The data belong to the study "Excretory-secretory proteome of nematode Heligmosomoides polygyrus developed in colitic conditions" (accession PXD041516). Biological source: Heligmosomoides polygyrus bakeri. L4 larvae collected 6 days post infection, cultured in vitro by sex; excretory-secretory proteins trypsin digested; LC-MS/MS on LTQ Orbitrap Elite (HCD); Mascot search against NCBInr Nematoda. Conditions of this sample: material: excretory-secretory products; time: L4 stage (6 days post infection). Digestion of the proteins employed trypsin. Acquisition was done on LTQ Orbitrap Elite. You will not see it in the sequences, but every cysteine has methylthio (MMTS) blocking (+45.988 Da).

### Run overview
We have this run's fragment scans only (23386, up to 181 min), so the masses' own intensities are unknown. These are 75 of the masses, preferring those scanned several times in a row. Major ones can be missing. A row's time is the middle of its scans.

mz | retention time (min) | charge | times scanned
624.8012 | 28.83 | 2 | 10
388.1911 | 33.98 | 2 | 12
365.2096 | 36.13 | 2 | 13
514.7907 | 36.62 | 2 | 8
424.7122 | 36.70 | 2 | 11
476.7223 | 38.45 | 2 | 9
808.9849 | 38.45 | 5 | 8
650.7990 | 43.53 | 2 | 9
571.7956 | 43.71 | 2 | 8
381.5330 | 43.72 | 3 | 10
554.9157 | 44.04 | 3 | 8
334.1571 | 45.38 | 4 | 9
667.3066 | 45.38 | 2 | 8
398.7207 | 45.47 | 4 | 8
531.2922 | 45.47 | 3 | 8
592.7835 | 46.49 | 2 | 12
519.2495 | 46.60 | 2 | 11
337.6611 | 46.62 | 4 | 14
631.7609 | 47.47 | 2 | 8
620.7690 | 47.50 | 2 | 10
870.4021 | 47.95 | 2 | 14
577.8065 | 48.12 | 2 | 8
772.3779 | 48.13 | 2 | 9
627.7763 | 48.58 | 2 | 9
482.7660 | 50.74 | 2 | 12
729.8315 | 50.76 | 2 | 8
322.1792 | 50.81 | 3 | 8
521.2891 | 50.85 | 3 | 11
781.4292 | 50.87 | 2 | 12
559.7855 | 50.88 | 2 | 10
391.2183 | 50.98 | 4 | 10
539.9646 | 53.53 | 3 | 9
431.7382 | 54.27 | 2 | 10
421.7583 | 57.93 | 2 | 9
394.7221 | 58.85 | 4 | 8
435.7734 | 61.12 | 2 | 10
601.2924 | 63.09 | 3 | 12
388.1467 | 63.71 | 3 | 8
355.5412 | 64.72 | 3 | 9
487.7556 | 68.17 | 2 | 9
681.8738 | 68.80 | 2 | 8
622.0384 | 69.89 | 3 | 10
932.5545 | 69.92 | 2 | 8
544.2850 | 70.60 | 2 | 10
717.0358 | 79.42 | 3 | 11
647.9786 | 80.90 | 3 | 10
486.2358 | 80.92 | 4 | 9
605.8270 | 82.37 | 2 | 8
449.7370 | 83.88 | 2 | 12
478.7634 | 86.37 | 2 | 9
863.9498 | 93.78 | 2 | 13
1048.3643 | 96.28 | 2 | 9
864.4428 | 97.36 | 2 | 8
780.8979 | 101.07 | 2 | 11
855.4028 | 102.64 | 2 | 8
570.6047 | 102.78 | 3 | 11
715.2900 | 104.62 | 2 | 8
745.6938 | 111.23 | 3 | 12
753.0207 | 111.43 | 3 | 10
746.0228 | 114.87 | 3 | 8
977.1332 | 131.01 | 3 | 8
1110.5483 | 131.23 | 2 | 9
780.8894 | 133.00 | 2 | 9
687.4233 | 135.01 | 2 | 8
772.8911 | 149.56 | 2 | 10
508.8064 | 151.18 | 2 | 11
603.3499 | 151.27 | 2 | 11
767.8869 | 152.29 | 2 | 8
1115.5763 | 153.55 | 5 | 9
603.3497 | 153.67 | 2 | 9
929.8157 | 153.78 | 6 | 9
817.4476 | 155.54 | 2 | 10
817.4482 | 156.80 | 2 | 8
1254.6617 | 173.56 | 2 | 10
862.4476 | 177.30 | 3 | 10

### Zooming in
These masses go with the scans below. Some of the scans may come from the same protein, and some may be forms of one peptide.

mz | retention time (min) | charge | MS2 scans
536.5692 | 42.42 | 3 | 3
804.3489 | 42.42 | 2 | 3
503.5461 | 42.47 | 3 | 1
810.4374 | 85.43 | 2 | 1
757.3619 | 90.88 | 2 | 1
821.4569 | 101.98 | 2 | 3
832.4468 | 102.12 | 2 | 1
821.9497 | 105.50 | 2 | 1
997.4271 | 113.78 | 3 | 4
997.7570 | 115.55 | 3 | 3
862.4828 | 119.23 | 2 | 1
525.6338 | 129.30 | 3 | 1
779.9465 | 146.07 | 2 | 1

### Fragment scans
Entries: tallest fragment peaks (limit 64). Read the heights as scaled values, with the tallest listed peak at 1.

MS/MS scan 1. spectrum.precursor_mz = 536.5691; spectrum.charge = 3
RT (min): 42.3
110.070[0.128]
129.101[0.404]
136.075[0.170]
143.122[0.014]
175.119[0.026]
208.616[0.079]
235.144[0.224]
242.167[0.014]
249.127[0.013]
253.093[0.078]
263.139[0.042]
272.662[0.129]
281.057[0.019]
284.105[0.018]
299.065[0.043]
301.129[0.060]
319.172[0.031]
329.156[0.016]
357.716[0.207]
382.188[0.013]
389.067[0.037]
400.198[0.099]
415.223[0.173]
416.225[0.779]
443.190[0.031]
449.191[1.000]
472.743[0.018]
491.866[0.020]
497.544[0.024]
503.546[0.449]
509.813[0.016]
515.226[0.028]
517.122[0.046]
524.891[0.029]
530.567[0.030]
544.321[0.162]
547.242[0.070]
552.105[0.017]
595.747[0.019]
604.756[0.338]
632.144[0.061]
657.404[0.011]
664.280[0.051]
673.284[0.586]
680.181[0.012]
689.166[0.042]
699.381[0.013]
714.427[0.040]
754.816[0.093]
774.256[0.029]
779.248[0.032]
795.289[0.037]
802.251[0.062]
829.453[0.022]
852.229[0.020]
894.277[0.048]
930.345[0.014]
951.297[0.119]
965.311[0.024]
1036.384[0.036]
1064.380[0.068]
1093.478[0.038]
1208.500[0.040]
ID: VYHDCDDGIKPGSR
Confidence: confident, 99%
Source protein: Transthyretin-like family protein (HPBE_LOCUS14156, A0A183FZH2)
Peak identities:
* 175.119 = y1 +R
* 319.172 = y3 +GS
* 416.225 = y4 +P
* 208.616 = y4 2+
* 544.321 = y5 +K
* 272.662 = y5 2+
* 657.404 = y6 +I
* 714.427 = y7 +G
* 357.716 = y7 2+
* 829.453 = y8 +D
* 472.743 = y9 2+ +D
* 1093.478 = y10 +C
* 547.242 = y10 2+
* 1208.500 = y11 +D
* 604.756 = y11 2+
* 673.284 = y12 2+ +H
* 449.191 = y12 3+
* 754.816 = y13 2+ +Y
* 503.546 = y13 3+
* 263.139 = b2 +VY
* 400.198 = b3 +H
* 515.226 = b4 +D
* 779.248 = b6 +CD
* 894.277 = b7 +D
* 951.297 = b8 +G
* 1064.380 = b9 +I
* 595.747 = y11-H2O 2+
* 664.280 = y12-H2O 2+
* 382.188 = b3-H2O
* 235.144 = a2
* 1036.384 = a9
* 530.567 = parent-H2O 3+
* 253.093 = internal HD
* 301.129 = internal YH
* 110.070 = Imm-H
* 136.075 = Imm-Y

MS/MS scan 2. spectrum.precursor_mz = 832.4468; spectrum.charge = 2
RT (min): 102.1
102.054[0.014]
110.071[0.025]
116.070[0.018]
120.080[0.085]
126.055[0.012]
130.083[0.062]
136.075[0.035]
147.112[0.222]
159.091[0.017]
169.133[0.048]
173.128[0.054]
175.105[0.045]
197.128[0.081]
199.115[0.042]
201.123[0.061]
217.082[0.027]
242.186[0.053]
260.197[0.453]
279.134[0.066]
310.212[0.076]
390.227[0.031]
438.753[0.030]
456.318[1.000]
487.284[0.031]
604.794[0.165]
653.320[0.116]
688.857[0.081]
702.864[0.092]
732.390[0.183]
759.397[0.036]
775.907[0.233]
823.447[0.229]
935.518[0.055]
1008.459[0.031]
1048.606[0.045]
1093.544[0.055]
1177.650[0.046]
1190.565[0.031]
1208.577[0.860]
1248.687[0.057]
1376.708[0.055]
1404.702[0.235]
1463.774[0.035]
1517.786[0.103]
ID: LSGGTAELTQIDPVLK with a sodium ion in place of a proton (+21.982 Da) (unlocalised)
Confidence: fairly confident, 90%
Source protein: Transthyretin-like family protein (HPBE_LOCUS14156, A0A183FZH2)
Peak identities:
* 147.112 = y1 +K
* 260.197 = y2 +L
* 456.318 = y4 +PV
* 935.518 = y8
* 1048.606 = y9 +L
* 1177.650 = y10 +E
* 1248.687 = y11 +A
* 1463.774 = y14 +GGT
* 732.390 = y14 2+
* 775.907 = y15 2+ +S
* 201.123 = b2 +LS
* 1208.577 = b12
* 1404.702 = b14 +PV
* 1517.786 = b15 +L
* 242.186 = y2-H2O
* 1190.565 = b12-H2O
* 173.128 = a2
* 1376.708 = a14
* 823.447 = parent-H2O 2+
* 169.133 = internal PV-CO
* 197.128 = internal PV
* 310.212 = internal PVL
* 102.054 = Imm-E

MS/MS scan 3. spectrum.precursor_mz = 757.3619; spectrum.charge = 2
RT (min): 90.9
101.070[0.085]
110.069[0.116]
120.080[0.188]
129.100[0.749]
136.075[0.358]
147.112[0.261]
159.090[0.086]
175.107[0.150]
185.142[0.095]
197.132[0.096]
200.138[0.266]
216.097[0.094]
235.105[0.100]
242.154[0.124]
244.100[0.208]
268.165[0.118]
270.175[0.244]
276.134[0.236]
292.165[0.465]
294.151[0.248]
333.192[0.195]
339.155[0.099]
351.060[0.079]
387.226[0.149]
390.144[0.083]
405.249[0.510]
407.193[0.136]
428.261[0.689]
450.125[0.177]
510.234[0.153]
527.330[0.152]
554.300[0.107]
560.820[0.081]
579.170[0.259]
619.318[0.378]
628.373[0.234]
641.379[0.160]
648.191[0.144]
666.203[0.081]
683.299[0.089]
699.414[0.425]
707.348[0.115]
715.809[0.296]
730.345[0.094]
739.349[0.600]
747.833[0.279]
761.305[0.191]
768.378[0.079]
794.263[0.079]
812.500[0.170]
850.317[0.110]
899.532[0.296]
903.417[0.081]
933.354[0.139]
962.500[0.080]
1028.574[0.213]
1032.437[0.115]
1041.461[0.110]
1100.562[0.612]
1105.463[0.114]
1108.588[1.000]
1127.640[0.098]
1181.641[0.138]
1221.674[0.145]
ID: not identified

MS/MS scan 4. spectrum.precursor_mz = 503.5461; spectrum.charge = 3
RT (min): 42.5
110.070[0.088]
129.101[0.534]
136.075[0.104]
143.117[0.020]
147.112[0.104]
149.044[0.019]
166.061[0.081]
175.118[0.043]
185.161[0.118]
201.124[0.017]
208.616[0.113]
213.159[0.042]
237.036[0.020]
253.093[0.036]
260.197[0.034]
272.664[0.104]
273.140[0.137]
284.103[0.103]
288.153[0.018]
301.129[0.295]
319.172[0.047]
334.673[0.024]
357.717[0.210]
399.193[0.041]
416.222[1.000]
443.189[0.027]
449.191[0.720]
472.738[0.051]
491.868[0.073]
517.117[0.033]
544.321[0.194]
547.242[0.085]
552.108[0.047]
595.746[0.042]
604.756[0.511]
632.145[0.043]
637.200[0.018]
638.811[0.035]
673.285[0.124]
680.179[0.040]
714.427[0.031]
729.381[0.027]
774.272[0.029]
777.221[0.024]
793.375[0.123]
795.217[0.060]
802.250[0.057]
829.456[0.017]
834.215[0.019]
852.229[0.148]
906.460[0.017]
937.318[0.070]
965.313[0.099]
Compared with scan 1, this peptide measures about 99.07 Da lighter. Recurring here: that scan's y7, y7 2+, y8, y9 2+, y10 2+, y11 2+, y12 2+ and y12 3+. Shifted by that mass: that scan's b3 to 301.129 (b2 here), b6 to 680.179 (b5 here), b8 to 852.229 (b7 here), b9 to 965.313 (b8 here).
ID: YHDCDDGIKPGSR
Confidence: confident, 99%
Source protein: Transthyretin-like family protein (HPBE_LOCUS14156, A0A183FZH2)
Peak identities:
* 175.118 = y1 +R
* 319.172 = y3 +GS
* 416.222 = y4 +P
* 208.616 = y4 2+
* 544.321 = y5 +K
* 272.664 = y5 2+
* 714.427 = y7 +GI
* 357.717 = y7 2+
* 829.456 = y8 +D
* 472.738 = y9 2+ +D
* 547.242 = y10 2+ +C
* 604.756 = y11 2+ +D
* 673.285 = y12 2+ +H
* 449.191 = y12 3+
* 301.129 = b2 +YH
* 680.179 = b5 +DCD
* 852.229 = b7 +DG
* 965.313 = b8 +I
* 834.215 = b7-H2O
* 937.318 = a8
* 253.093 = internal HD
* 517.117 = internal HDCD
* 110.070 = Imm-H
* 136.075 = Imm-Y

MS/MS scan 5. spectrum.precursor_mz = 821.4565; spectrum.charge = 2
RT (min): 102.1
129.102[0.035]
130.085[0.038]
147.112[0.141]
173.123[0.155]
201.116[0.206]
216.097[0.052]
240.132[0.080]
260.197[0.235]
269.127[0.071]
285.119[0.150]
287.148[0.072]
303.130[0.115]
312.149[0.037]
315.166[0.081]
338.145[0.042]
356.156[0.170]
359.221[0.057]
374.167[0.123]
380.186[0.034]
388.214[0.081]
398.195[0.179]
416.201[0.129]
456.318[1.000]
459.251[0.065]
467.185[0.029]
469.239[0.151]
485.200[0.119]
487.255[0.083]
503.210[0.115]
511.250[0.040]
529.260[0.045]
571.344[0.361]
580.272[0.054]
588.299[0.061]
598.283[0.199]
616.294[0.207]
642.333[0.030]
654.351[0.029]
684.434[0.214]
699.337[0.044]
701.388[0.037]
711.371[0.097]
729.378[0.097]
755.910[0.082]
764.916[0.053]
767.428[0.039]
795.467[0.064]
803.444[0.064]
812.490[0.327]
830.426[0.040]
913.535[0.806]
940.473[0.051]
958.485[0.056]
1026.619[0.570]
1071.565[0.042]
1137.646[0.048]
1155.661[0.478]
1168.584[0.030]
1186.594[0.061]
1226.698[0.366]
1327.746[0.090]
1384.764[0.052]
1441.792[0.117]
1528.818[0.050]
Relative to scan 2, the neutral mass is about 21.98 Da lighter. Shared peaks include that scan's y1, y2 and y4. Shifted by that mass: scan 2's b12 to 1186.594, y8 to 913.535, y9 to 1026.619, y10 to 1155.661, y11 to 1226.698.
ID: LSGGTAELTQIDPVLK
Confidence: confident, 99%
Source protein: Transthyretin-like family protein (HPBE_LOCUS14156, A0A183FZH2)
Peak identities:
* 147.112 = y1 +K
* 260.197 = y2 +L
* 456.318 = y4 +PV
* 571.344 = y5 +D
* 684.434 = y6 +I
* 812.490 = y7 +Q
* 913.535 = y8 +T
* 1026.619 = y9 +L
* 1155.661 = y10 +E
* 1226.698 = y11 +A
* 1327.746 = y12 +T
* 1384.764 = y13 +G
* 1441.792 = y14 +G
* 1528.818 = y15 +S
* 764.916 = y15 2+
* 315.166 = b4
* 487.255 = b6 +TA
* 616.294 = b7 +E
* 729.378 = b8 +L
* 830.426 = b9 +T
* 958.485 = b10 +Q
* 1071.565 = b11 +I
* 1186.594 = b12 +D
* 129.102 = y1-H2O
* 130.085 = y1-NH3
* 795.467 = y7-NH3
* 1137.646 = y10-H2O
* 755.910 = y15-H2O 2+
* 240.132 = b3-H2O
* 469.239 = b6-H2O
* 598.283 = b7-H2O
* 711.371 = b8-H2O
* 940.473 = b10-H2O
* 1168.584 = b12-H2O
* 588.299 = a7
* 701.388 = a8
* 216.097 = internal GGT
* 303.130 = internal SGGT

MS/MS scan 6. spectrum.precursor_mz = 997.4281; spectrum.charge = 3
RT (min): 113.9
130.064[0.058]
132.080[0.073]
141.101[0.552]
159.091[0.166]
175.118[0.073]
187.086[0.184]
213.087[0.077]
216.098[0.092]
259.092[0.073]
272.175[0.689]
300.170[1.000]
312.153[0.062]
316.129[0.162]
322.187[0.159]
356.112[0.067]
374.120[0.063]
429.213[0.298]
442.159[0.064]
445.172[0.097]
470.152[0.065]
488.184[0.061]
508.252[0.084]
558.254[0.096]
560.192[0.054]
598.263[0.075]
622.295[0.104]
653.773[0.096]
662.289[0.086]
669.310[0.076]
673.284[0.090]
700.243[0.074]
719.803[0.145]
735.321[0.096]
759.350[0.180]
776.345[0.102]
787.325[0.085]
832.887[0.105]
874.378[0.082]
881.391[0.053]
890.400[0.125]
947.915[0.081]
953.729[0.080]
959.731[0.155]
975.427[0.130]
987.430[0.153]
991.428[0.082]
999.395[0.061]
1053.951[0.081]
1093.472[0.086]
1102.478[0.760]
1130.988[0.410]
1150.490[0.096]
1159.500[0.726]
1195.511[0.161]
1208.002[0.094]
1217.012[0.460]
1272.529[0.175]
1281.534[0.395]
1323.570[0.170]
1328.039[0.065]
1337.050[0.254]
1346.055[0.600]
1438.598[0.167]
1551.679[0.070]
ID: LWEEDGGPDPDDLLDQGYTDHNGEFR
Confidence: confident, 99%
Source protein: Transthyretin-like family protein (HPBE_LOCUS14156, A0A183FZH2)
Peak identities:
* 175.118 = y1 +R
* 322.187 = y2 +F
* 508.252 = y4 +GE
* 622.295 = y5 +N
* 759.350 = y6 +H
* 874.378 = y7 +D
* 975.427 = y8 +T
* 1195.511 = y10 +GY
* 598.263 = y10 2+
* 1323.570 = y11 +Q
* 662.289 = y11 2+
* 1438.598 = y12 +D
* 719.803 = y12 2+
* 1551.679 = y13 +L
* 776.345 = y13 2+
* 832.887 = y14 2+ +L
* 890.400 = y15 2+ +D
* 947.915 = y16 2+ +D
* 1053.951 = y18 2+ +DP
* 1102.478 = y19 2+ +P
* 1130.988 = y20 2+ +G
* 1159.500 = y21 2+ +G
* 1217.012 = y22 2+ +D
* 1281.534 = y23 2+ +E
* 1346.055 = y24 2+ +E
* 959.731 = y25 3+ +W
* 300.170 = b2 +LW
* 429.213 = b3 +E
* 558.254 = b4 +E
* 673.284 = b5 +D
* 787.325 = b7 +GG
* 999.395 = b9 +PD
* 653.773 = y11-NH3 2+
* 881.391 = y15-H2O 2+
* 987.430 = y17-H2O 2+
* 1093.472 = y19-H2O 2+
* 1150.490 = y21-H2O 2+
* 1208.002 = y22-H2O 2+
* 1272.529 = y23-H2O 2+
* 1337.050 = y24-H2O 2+
* 272.175 = a2
* 991.428 = parent-H2O 3+
* 213.087 = internal PD
* 259.092 = internal EE
* 316.129 = internal WE
* 374.120 = internal EED
* 445.172 = internal WEE
* 669.310 = internal PDDLLD
* 159.091 = Imm-W

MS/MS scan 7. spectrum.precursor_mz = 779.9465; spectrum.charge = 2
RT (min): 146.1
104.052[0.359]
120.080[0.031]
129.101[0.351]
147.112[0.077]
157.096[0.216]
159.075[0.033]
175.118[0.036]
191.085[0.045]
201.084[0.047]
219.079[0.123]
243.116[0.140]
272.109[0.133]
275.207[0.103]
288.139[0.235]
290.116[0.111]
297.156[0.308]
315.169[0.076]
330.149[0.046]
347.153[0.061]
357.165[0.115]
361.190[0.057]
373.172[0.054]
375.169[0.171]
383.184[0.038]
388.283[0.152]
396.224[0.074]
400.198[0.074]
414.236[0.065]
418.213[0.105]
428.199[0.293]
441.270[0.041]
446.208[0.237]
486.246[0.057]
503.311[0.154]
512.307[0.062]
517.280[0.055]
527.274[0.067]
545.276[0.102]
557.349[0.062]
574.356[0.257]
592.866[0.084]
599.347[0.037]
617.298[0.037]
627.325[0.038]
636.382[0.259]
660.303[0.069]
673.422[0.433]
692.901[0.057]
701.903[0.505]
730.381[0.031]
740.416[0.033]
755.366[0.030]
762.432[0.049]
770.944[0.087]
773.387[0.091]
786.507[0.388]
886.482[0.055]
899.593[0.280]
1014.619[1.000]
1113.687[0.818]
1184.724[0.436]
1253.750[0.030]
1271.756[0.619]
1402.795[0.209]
ID: GVMSAVDLIVADLKK
Confidence: confident, 99%
Source protein: Heat shock protein 60 (HPBE_LOCUS7351, A0A183FJW2)
Peak identities:
* 147.112 = y1 +K
* 275.207 = y2 +K
* 574.356 = y5 +ADL
* 673.422 = y6 +V
* 786.507 = y7 +I
* 899.593 = y8 +L
* 1014.619 = y9 +D
* 1113.687 = y10 +V
* 557.349 = y10 2+
* 1184.724 = y11 +A
* 592.866 = y11 2+
* 1271.756 = y12 +S
* 636.382 = y12 2+
* 1402.795 = y13 +M
* 701.903 = y13 2+
* 157.096 = b2 +GV
* 288.139 = b3 +M
* 375.169 = b4 +S
* 446.208 = b5 +A
* 545.276 = b6 +V
* 660.303 = b7 +D
* 773.387 = b8 +L
* 1253.750 = y12-H2O
* 692.901 = y13-H2O 2+
* 428.199 = b5-H2O
* 129.101 = a2
* 418.213 = a5
* 517.280 = a6
* 770.944 = parent-H2O 2+
* 159.075 = internal SA
* 191.085 = internal MS-CO
* 219.079 = internal MS
* 290.116 = internal MSA
* 373.172 = internal SAVD
* 441.270 = internal VDLI
* 104.052 = Imm-M

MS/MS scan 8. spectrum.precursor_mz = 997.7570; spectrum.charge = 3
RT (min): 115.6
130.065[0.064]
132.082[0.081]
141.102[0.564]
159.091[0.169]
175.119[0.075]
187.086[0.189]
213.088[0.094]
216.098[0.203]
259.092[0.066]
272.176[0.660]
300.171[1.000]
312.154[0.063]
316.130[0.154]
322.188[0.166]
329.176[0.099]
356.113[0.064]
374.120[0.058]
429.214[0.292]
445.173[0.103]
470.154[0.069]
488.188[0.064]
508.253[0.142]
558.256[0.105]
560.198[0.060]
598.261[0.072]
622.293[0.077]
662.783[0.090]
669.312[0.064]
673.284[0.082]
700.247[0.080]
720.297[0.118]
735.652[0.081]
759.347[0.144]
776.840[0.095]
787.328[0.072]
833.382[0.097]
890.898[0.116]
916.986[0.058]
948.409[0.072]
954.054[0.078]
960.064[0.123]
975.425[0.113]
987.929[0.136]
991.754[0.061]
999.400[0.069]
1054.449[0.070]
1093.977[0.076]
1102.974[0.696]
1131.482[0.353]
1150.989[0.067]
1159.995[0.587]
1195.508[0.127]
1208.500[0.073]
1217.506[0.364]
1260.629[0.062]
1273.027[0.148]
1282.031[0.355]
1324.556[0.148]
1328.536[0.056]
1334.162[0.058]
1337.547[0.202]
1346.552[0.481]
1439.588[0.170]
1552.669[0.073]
Compared with scan 6, this peptide measures about 0.99 Da heavier. Shared peaks include scan 6's y1, y2, y4, y5, y6, y8, y10 and y10 2+. Moved by the same mass, divided by the ion's charge: that scan's y11 to 1324.556, y11 2+ to 662.783, y12 2+ to 720.297, y13 2+ to 776.840, y14 2+ to 833.382.
ID: LWEEDGGPDPDDLLDQ[Deamidated]GYTDHNGEFR
Confidence: confident, 99%
Source protein: Transthyretin-like family protein (HPBE_LOCUS14156, A0A183FZH2)
Peak identities:
* 175.119 = y1 +R
* 322.188 = y2 +F
* 508.253 = y4 +GE
* 622.293 = y5 +N
* 759.347 = y6 +H
* 975.425 = y8 +TD
* 1195.508 = y10 +GY
* 598.261 = y10 2+
* 1324.556 = y11 +Q[Deamidated]
* 662.783 = y11 2+
* 720.297 = y12 2+ +D
* 776.840 = y13 2+ +L
* 833.382 = y14 2+ +L
* 890.898 = y15 2+ +D
* 948.409 = y16 2+ +D
* 1054.449 = y18 2+ +DP
* 1102.974 = y19 2+ +P
* 1131.482 = y20 2+ +G
* 1159.995 = y21 2+ +G
* 1217.506 = y22 2+ +D
* 1282.031 = y23 2+ +E
* 1346.552 = y24 2+ +E
* 960.064 = y25 3+ +W
* 300.171 = b2 +LW
* 429.214 = b3 +E
* 558.256 = b4 +E
* 673.284 = b5 +D
* 787.328 = b7 +GG
* 999.400 = b9 +PD
* 1439.588 = b13
* 1552.669 = b14 +L
* 987.929 = y17-H2O 2+
* 1093.977 = y19-H2O 2+
* 1150.989 = y21-H2O 2+
* 1208.500 = y22-H2O 2+
* 1273.027 = y23-H2O 2+
* 1337.547 = y24-H2O 2+
* 272.176 = a2
* 991.754 = parent-H2O 3+
* 213.088 = internal PD
* 259.092 = internal EE
* 316.130 = internal WE
* 374.120 = internal EED
* 445.173 = internal WEE
* 560.198 = internal WEED
* 669.312 = internal PDDLLD
* 159.091 = Imm-W

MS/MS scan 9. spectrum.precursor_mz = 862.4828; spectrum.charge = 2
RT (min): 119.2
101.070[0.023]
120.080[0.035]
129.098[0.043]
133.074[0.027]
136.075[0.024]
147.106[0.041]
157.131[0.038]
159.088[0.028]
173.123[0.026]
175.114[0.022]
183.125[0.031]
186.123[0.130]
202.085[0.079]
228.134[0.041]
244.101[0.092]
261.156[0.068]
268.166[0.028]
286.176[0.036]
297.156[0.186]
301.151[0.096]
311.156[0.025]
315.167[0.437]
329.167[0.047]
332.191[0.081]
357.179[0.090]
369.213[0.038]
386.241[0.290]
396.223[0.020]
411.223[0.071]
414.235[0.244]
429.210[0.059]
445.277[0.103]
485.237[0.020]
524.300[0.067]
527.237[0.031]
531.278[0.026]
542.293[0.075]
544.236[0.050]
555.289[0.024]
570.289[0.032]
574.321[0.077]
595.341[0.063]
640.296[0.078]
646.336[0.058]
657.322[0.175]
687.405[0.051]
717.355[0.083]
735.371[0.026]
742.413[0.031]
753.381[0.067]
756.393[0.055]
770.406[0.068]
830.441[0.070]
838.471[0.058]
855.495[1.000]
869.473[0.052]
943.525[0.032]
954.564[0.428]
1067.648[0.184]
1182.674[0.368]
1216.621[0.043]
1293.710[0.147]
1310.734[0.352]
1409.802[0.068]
ID: ISNVQDIVPALELANK
Confidence: confident, 99%
Source protein: Heat shock protein 60 (HPBE_LOCUS7351, A0A183FJW2)
Peak identities:
* 261.156 = y2 +NK
* 332.191 = y3 +A
* 445.277 = y4 +L
* 574.321 = y5 +E
* 687.405 = y6 +L
* 855.495 = y8 +PA
* 954.564 = y9 +V
* 1067.648 = y10 +I
* 1182.674 = y11 +D
* 1310.734 = y12 +Q
* 1409.802 = y13 +V
* 315.167 = b3 +ISN
* 414.235 = b4 +V
* 542.293 = b5 +Q
* 657.322 = b6 +D
* 770.406 = b7 +I
* 869.473 = b8 +V
* 838.471 = y8-NH3
* 1293.710 = y12-NH3
* 297.156 = b3-H2O
* 396.223 = b4-H2O
* 640.296 = b6-NH3
* 753.381 = b7-NH3
* 386.241 = a4
* 742.413 = a7
* 228.134 = internal VQ
* 268.166 = internal VPA
* 301.151 = internal SNV
* 357.179 = internal QDI
* 411.223 = internal PALE
* 429.210 = internal SNVQ
* 595.341 = internal PALELA
* 101.070 = Imm-Q

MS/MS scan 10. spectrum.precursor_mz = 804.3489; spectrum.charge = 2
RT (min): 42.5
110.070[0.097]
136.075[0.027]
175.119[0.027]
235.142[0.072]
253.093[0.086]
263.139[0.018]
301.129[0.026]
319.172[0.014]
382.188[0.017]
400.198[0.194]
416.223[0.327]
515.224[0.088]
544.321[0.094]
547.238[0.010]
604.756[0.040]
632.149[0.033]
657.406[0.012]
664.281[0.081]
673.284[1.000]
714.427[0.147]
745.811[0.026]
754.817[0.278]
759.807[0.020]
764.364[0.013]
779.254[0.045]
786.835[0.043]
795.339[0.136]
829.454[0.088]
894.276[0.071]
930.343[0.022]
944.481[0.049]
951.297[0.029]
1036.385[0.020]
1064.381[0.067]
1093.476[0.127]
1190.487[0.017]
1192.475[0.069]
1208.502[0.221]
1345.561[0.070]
The same neutral mass as scan 1, in a different charge state and at about the same time. Shared peaks include that scan's y7, y8, y10, y10 2+, y11, y11 2+, y12 2+ and y13 2+.
ID: VYHDCDDGIKPGSR
Confidence: confident, 99%
Source protein: Transthyretin-like family protein (HPBE_LOCUS14156, A0A183FZH2)
Peak identities:
* 175.119 = y1 +R
* 319.172 = y3 +GS
* 416.223 = y4 +P
* 544.321 = y5 +K
* 657.406 = y6 +I
* 714.427 = y7 +G
* 829.454 = y8 +D
* 944.481 = y9 +D
* 1093.476 = y10 +C
* 547.238 = y10 2+
* 1208.502 = y11 +D
* 604.756 = y11 2+
* 1345.561 = y12 +H
* 673.284 = y12 2+
* 754.817 = y13 2+ +Y
* 263.139 = b2 +VY
* 400.198 = b3 +H
* 515.224 = b4 +D
* 779.254 = b6 +CD
* 894.276 = b7 +D
* 951.297 = b8 +G
* 1064.381 = b9 +I
* 1192.475 = b10 +K
* 1190.487 = y11-H2O
* 664.281 = y12-H2O 2+
* 745.811 = y13-H2O 2+
* 382.188 = b3-H2O
* 235.142 = a2
* 1036.385 = a9
* 795.339 = parent-H2O 2+
* 253.093 = internal HD
* 301.129 = internal YH
* 110.070 = Imm-H
* 136.075 = Imm-Y

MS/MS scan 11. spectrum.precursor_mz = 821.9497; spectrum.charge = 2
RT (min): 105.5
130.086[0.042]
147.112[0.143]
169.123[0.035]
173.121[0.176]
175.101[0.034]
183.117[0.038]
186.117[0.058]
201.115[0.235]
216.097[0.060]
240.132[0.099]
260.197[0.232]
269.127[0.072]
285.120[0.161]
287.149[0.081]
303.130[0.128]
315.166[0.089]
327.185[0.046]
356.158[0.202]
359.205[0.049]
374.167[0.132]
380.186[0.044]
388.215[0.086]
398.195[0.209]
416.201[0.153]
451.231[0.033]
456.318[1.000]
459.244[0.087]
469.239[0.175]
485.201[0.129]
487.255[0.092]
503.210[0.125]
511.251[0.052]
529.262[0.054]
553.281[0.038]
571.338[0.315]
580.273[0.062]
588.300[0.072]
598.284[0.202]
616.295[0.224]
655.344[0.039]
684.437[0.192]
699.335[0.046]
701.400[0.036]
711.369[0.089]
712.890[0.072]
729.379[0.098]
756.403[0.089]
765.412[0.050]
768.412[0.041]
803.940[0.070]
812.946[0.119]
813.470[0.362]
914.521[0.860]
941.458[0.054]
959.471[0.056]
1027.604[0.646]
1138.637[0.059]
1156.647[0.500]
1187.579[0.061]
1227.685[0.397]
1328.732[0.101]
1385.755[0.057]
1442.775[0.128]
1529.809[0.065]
Against scan 5, this peptide measures about 0.99 Da heavier. The peaks in common include that scan's b4, b6, b7, b8, y1, y2, y4 and y6. Shifted by that mass: that scan's b10 to 959.471, b12 to 1187.579, y7 to 813.470, y8 to 914.521, y9 to 1027.604.
ID: LSGGTAELTQ[Deamidated]IDPVLK
Confidence: confident, 99%
Source protein: Transthyretin-like family protein (HPBE_LOCUS14156, A0A183FZH2)
Peak identities:
* 147.112 = y1 +K
* 260.197 = y2 +L
* 456.318 = y4 +PV
* 684.437 = y6 +ID
* 813.470 = y7 +Q[Deamidated]
* 914.521 = y8 +T
* 1027.604 = y9 +L
* 1156.647 = y10 +E
* 1227.685 = y11 +A
* 1328.732 = y12 +T
* 1385.755 = y13 +G
* 1442.775 = y14 +G
* 1529.809 = y15 +S
* 765.412 = y15 2+
* 315.166 = b4
* 487.255 = b6 +TA
* 616.295 = b7 +E
* 729.379 = b8 +L
* 959.471 = b10 +TQ[Deamidated]
* 1187.579 = b12 +ID
* 130.086 = y1-NH3
* 1138.637 = y10-H2O
* 712.890 = y14-H2O 2+
* 756.403 = y15-H2O 2+
* 240.132 = b3-H2O
* 469.239 = b6-H2O
* 598.284 = b7-H2O
* 711.369 = b8-H2O
* 941.458 = b10-H2O
* 588.300 = a7
* 812.946 = parent-H2O 2+
* 216.097 = internal GGT
* 303.130 = internal SGGT

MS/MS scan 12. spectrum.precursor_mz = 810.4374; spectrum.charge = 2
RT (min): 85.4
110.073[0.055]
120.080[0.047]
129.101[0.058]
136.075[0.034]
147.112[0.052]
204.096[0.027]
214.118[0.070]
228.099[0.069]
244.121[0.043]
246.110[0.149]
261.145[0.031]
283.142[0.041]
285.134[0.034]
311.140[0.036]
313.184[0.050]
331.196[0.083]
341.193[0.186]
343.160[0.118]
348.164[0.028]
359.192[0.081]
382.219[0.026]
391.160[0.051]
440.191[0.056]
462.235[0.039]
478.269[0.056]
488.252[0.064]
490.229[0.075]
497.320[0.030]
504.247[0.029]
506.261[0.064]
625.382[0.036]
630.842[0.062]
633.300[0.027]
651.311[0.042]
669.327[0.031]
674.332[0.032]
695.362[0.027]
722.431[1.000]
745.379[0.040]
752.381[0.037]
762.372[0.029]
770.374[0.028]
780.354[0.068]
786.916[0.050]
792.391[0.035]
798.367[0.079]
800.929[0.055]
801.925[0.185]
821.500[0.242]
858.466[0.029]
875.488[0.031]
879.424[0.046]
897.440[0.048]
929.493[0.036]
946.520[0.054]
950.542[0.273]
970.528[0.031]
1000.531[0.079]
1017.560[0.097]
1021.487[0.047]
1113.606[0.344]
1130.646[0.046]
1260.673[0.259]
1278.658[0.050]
ID: TGSIFYEVPGARPPK as its M+1 isotope
Confidence: confident, 99%
Source protein: Ig-like domain-containing protein (HPBE_LOCUS9156, A0A3P7XWN7)
Peak identities:
* 147.112 = y1 +K
* 497.320 = y4 +RPP
* 625.382 = y6 +GA
* 722.431 = y7 +P
* 821.500 = y8 +V
* 950.542 = y9 +E
* 1113.606 = y10 +Y
* 1260.673 = y11 +F
* 630.842 = y11 2+
* 246.110 = b3 +TGS
* 359.192 = b4 +I
* 506.261 = b5 +F
* 669.327 = b6 +Y
* 798.367 = b7 +E
* 897.440 = b8 +V
* 1278.658 = b12
* 129.101 = y1-H2O
* 228.099 = b3-H2O
* 488.252 = b5-H2O
* 651.311 = b6-H2O
* 780.354 = b7-H2O
* 879.424 = b8-H2O
* 331.196 = a4
* 478.269 = a5
* 770.374 = a7
* 800.929 = parent-H2O 2+
* 283.142 = internal FY-CO
* 311.140 = internal FY
* 382.219 = internal PGAR
* 120.080 = Imm-F
* 136.075 = Imm-Y

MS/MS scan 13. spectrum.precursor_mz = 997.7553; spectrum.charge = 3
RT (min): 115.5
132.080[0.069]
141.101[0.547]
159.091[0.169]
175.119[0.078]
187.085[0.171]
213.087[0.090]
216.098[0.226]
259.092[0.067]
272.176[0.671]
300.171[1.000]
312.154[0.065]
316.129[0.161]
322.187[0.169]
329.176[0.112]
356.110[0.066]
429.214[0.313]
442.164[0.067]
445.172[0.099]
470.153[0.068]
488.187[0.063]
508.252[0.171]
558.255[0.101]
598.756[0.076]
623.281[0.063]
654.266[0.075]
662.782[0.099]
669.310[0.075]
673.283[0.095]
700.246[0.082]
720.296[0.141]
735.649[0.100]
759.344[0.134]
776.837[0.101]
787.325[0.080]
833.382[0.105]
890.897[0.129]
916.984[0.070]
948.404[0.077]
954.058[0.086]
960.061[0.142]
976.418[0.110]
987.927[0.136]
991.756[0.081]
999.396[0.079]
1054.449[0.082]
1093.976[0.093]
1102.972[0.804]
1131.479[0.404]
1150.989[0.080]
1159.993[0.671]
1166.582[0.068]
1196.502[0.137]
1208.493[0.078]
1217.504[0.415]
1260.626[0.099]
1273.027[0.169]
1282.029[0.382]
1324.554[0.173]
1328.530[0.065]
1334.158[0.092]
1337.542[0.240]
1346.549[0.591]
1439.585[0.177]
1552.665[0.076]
Same precursor as scan 8 and at about the same time. A modification may sit on another residue here, which would move the fragments between the two sites. Shared peaks include scan 8's y18 2+, y19 2+, y20 2+, y21 2+, y22 2+, y23 2+, y24 2+ and y25 3+.
ID: LWEEDGGPDPDDLLDQGYTDHN[Deamidated]GEFR
Confidence: fairly confident, 95%
Source protein: Transthyretin-like family protein (HPBE_LOCUS14156, A0A183FZH2)
Peak identities:
* 175.119 = y1 +R
* 322.187 = y2 +F
* 508.252 = y4 +GE
* 623.281 = y5 +N[Deamidated]
* 976.418 = y8 +TDH
* 1196.502 = y10 +GY
* 598.756 = y10 2+
* 1324.554 = y11 +Q
* 662.782 = y11 2+
* 720.296 = y12 2+ +D
* 776.837 = y13 2+ +L
* 833.382 = y14 2+ +L
* 890.897 = y15 2+ +D
* 948.404 = y16 2+ +D
* 1054.449 = y18 2+ +DP
* 1102.972 = y19 2+ +P
* 1131.479 = y20 2+ +G
* 1159.993 = y21 2+ +G
* 1217.504 = y22 2+ +D
* 1282.029 = y23 2+ +E
* 1346.549 = y24 2+ +E
* 960.061 = y25 3+ +W
* 300.171 = b2 +LW
* 429.214 = b3 +E
* 558.255 = b4 +E
* 673.283 = b5 +D
* 787.325 = b7 +GG
* 999.396 = b9 +PD
* 1439.585 = b13
* 1552.665 = b14 +L
* 654.266 = y11-NH3 2+
* 987.927 = y17-H2O 2+
* 1093.976 = y19-H2O 2+
* 1150.989 = y21-H2O 2+
* 1208.493 = y22-H2O 2+
* 1273.027 = y23-H2O 2+
* 1337.542 = y24-H2O 2+
* 272.176 = a2
* 991.756 = parent-H2O 3+
* 213.087 = internal PD
* 259.092 = internal EE
* 316.129 = internal WE
* 445.172 = internal WEE
* 669.310 = internal PDDLLD
* 159.091 = Imm-W

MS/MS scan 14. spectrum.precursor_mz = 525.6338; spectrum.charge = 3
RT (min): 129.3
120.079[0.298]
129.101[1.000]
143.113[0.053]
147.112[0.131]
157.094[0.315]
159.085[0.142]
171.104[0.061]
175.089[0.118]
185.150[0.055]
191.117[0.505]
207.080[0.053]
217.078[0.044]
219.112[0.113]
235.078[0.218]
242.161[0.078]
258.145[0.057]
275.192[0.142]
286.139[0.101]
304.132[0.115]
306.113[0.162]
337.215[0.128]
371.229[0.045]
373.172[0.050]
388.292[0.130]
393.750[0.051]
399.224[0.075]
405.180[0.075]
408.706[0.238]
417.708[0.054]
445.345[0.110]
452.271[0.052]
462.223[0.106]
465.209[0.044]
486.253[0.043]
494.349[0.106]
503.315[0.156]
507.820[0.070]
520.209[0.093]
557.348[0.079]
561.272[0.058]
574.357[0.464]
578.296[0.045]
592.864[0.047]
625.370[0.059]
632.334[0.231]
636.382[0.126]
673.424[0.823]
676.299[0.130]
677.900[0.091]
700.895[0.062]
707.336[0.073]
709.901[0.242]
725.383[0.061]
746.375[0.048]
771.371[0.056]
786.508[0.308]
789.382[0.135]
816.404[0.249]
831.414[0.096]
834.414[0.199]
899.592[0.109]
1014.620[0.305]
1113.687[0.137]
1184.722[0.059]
Compared with scan 7, the neutral mass is about 16.00 Da heavier. Shared peaks include that scan's y7, y8, y9, y10, y10 2+, y11, y11 2+ and y12 2+. Moved by the same mass, divided by the ion's charge: that scan's b3 to 304.132, b6 to 561.272, b7 to 676.299, b8 to 789.382, y13 2+ to 709.901.
ID: GVM[Oxidation]SAVDLIVADLKK
Confidence: confident, 99%
Source protein: Heat shock protein 60 (HPBE_LOCUS7351, A0A183FJW2)
Peak identities:
* 147.112 = y1 +K
* 388.292 = y3 +LK
* 503.315 = y4 +D
* 574.357 = y5 +A
* 673.424 = y6 +V
* 337.215 = y6 2+
* 786.508 = y7 +I
* 899.592 = y8 +L
* 1014.620 = y9 +D
* 1113.687 = y10 +V
* 557.348 = y10 2+
* 1184.722 = y11 +A
* 592.864 = y11 2+
* 636.382 = y12 2+ +S
* 709.901 = y13 2+ +M[Oxidation]
* 304.132 = b3 +GVM[Oxidation]
* 561.272 = b6 +SAV
* 676.299 = b7 +D
* 789.382 = b8 +L
* 677.900 = y13-CH4SO 2+
* 700.895 = y13-H2O 2+
* 725.383 = b8-CH4SO
* 771.371 = b8-H2O
* 129.101 = a2
* 258.145 = internal SAV
* 286.139 = internal AVD
* 306.113 = internal M[Oxidation]SA
* 373.172 = internal SAVD
* 399.224 = internal AVDL
* 405.180 = internal VM[Oxidation]SA

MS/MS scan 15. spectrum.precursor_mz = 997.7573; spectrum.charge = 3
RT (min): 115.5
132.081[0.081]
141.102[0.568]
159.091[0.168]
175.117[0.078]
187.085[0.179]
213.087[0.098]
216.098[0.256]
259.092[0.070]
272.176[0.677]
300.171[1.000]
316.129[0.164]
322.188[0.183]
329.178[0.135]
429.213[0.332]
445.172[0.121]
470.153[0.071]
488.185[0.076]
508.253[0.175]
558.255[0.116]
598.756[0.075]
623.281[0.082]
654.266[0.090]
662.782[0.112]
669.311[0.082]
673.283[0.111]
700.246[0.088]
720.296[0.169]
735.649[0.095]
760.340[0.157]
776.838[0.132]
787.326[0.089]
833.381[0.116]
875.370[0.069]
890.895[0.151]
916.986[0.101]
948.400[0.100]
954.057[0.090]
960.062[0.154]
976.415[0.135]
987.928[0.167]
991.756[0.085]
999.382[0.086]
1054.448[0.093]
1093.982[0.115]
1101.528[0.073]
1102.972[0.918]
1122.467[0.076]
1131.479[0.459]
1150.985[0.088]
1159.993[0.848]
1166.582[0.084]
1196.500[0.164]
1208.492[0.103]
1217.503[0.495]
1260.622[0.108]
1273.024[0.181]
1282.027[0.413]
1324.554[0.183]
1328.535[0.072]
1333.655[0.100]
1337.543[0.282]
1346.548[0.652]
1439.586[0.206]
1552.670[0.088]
Same precursor as scan 8 and at about the same time. A modification may sit on another residue here, which would move the fragments between the two sites. Recurring here: that scan's y18 2+, y19 2+, y20 2+, y21 2+, y22 2+, y23 2+, y24 2+ and y25 3+.
ID: LWEEDGGPDPDDLLDQGYTDHN[Deamidated]GEFR
Confidence: confident, 99%
Source protein: Transthyretin-like family protein (HPBE_LOCUS14156, A0A183FZH2)
Peak identities:
* 175.117 = y1 +R
* 322.188 = y2 +F
* 508.253 = y4 +GE
* 623.281 = y5 +N[Deamidated]
* 760.340 = y6 +H
* 875.370 = y7 +D
* 976.415 = y8 +T
* 1196.500 = y10 +GY
* 598.756 = y10 2+
* 1324.554 = y11 +Q
* 662.782 = y11 2+
* 720.296 = y12 2+ +D
* 776.838 = y13 2+ +L
* 833.381 = y14 2+ +L
* 890.895 = y15 2+ +D
* 948.400 = y16 2+ +D
* 1054.448 = y18 2+ +DP
* 1102.972 = y19 2+ +P
* 1131.479 = y20 2+ +G
* 1159.993 = y21 2+ +G
* 1217.503 = y22 2+ +D
* 1282.027 = y23 2+ +E
* 1346.548 = y24 2+ +E
* 960.062 = y25 3+ +W
* 300.171 = b2 +LW
* 429.213 = b3 +E
* 558.255 = b4 +E
* 673.283 = b5 +D
* 787.326 = b7 +GG
* 1439.586 = b13
* 1552.670 = b14 +L
* 654.266 = y11-NH3 2+
* 987.928 = y17-H2O 2+
* 1150.985 = y21-H2O 2+
* 1208.492 = y22-H2O 2+
* 1273.024 = y23-H2O 2+
* 1337.543 = y24-H2O 2+
* 272.176 = a2
* 991.756 = parent-H2O 3+
* 213.087 = internal PD
* 259.092 = internal EE
* 316.129 = internal WE
* 445.172 = internal WEE
* 669.311 = internal PDDLLD
* 159.091 = Imm-W

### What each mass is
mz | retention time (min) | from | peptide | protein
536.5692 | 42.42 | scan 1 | VYHDCDDGIKPGSR | Transthyretin-like family protein (A0A183FZH2)
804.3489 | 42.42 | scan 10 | VYHDCDDGIKPGSR | Transthyretin-like family protein (A0A183FZH2)
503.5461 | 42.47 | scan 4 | YHDCDDGIKPGSR | Transthyretin-like family protein (A0A183FZH2)
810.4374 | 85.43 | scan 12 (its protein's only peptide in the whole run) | TGSIFYEVPGARPPK as its M+1 isotope | Ig-like domain-containing protein (A0A3P7XWN7) (rests on one peptide)
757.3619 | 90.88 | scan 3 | no label | -
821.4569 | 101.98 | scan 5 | LSGGTAELTQIDPVLK | Transthyretin-like family protein (A0A183FZH2)
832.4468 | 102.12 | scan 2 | LSGGTAELTQIDPVLK, carrying a sodium ion in place of a proton (+21.982 Da) at an undetermined site | Transthyretin-like family protein (A0A183FZH2)
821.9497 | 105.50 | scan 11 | LSGGTAELTQ[Deamidated]IDPVLK | Transthyretin-like family protein (A0A183FZH2)
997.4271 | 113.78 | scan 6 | LWEEDGGPDPDDLLDQGYTDHNGEFR | Transthyretin-like family protein (A0A183FZH2)
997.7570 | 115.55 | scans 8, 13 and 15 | LWEEDGGPDPDDLLDQ[Deamidated]GYTDHNGEFR | Transthyretin-like family protein (A0A183FZH2)
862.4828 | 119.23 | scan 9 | ISNVQDIVPALELANK | Heat shock protein 60 (A0A183FJW2)
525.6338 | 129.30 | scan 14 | GVM[Oxidation]SAVDLIVADLKK | Heat shock protein 60 (A0A183FJW2)
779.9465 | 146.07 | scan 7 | GVMSAVDLIVADLKK | Heat shock protein 60 (A0A183FJW2)

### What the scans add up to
- Scans 1, 2, 4, 5, 6, 8, 10, 11, 13 and 15: 4 peptides of Transthyretin-like family protein (HPBE_LOCUS14156, A0A183FZH2). These scans cover residues 41-96 of its 135 residues.
- Scans 7, 9 and 14: 2 peptides of Heat shock protein 60 (HPBE_LOCUS7351, A0A183FJW2). These scans cover residues 134-148 and 242-257 of its 568 residues.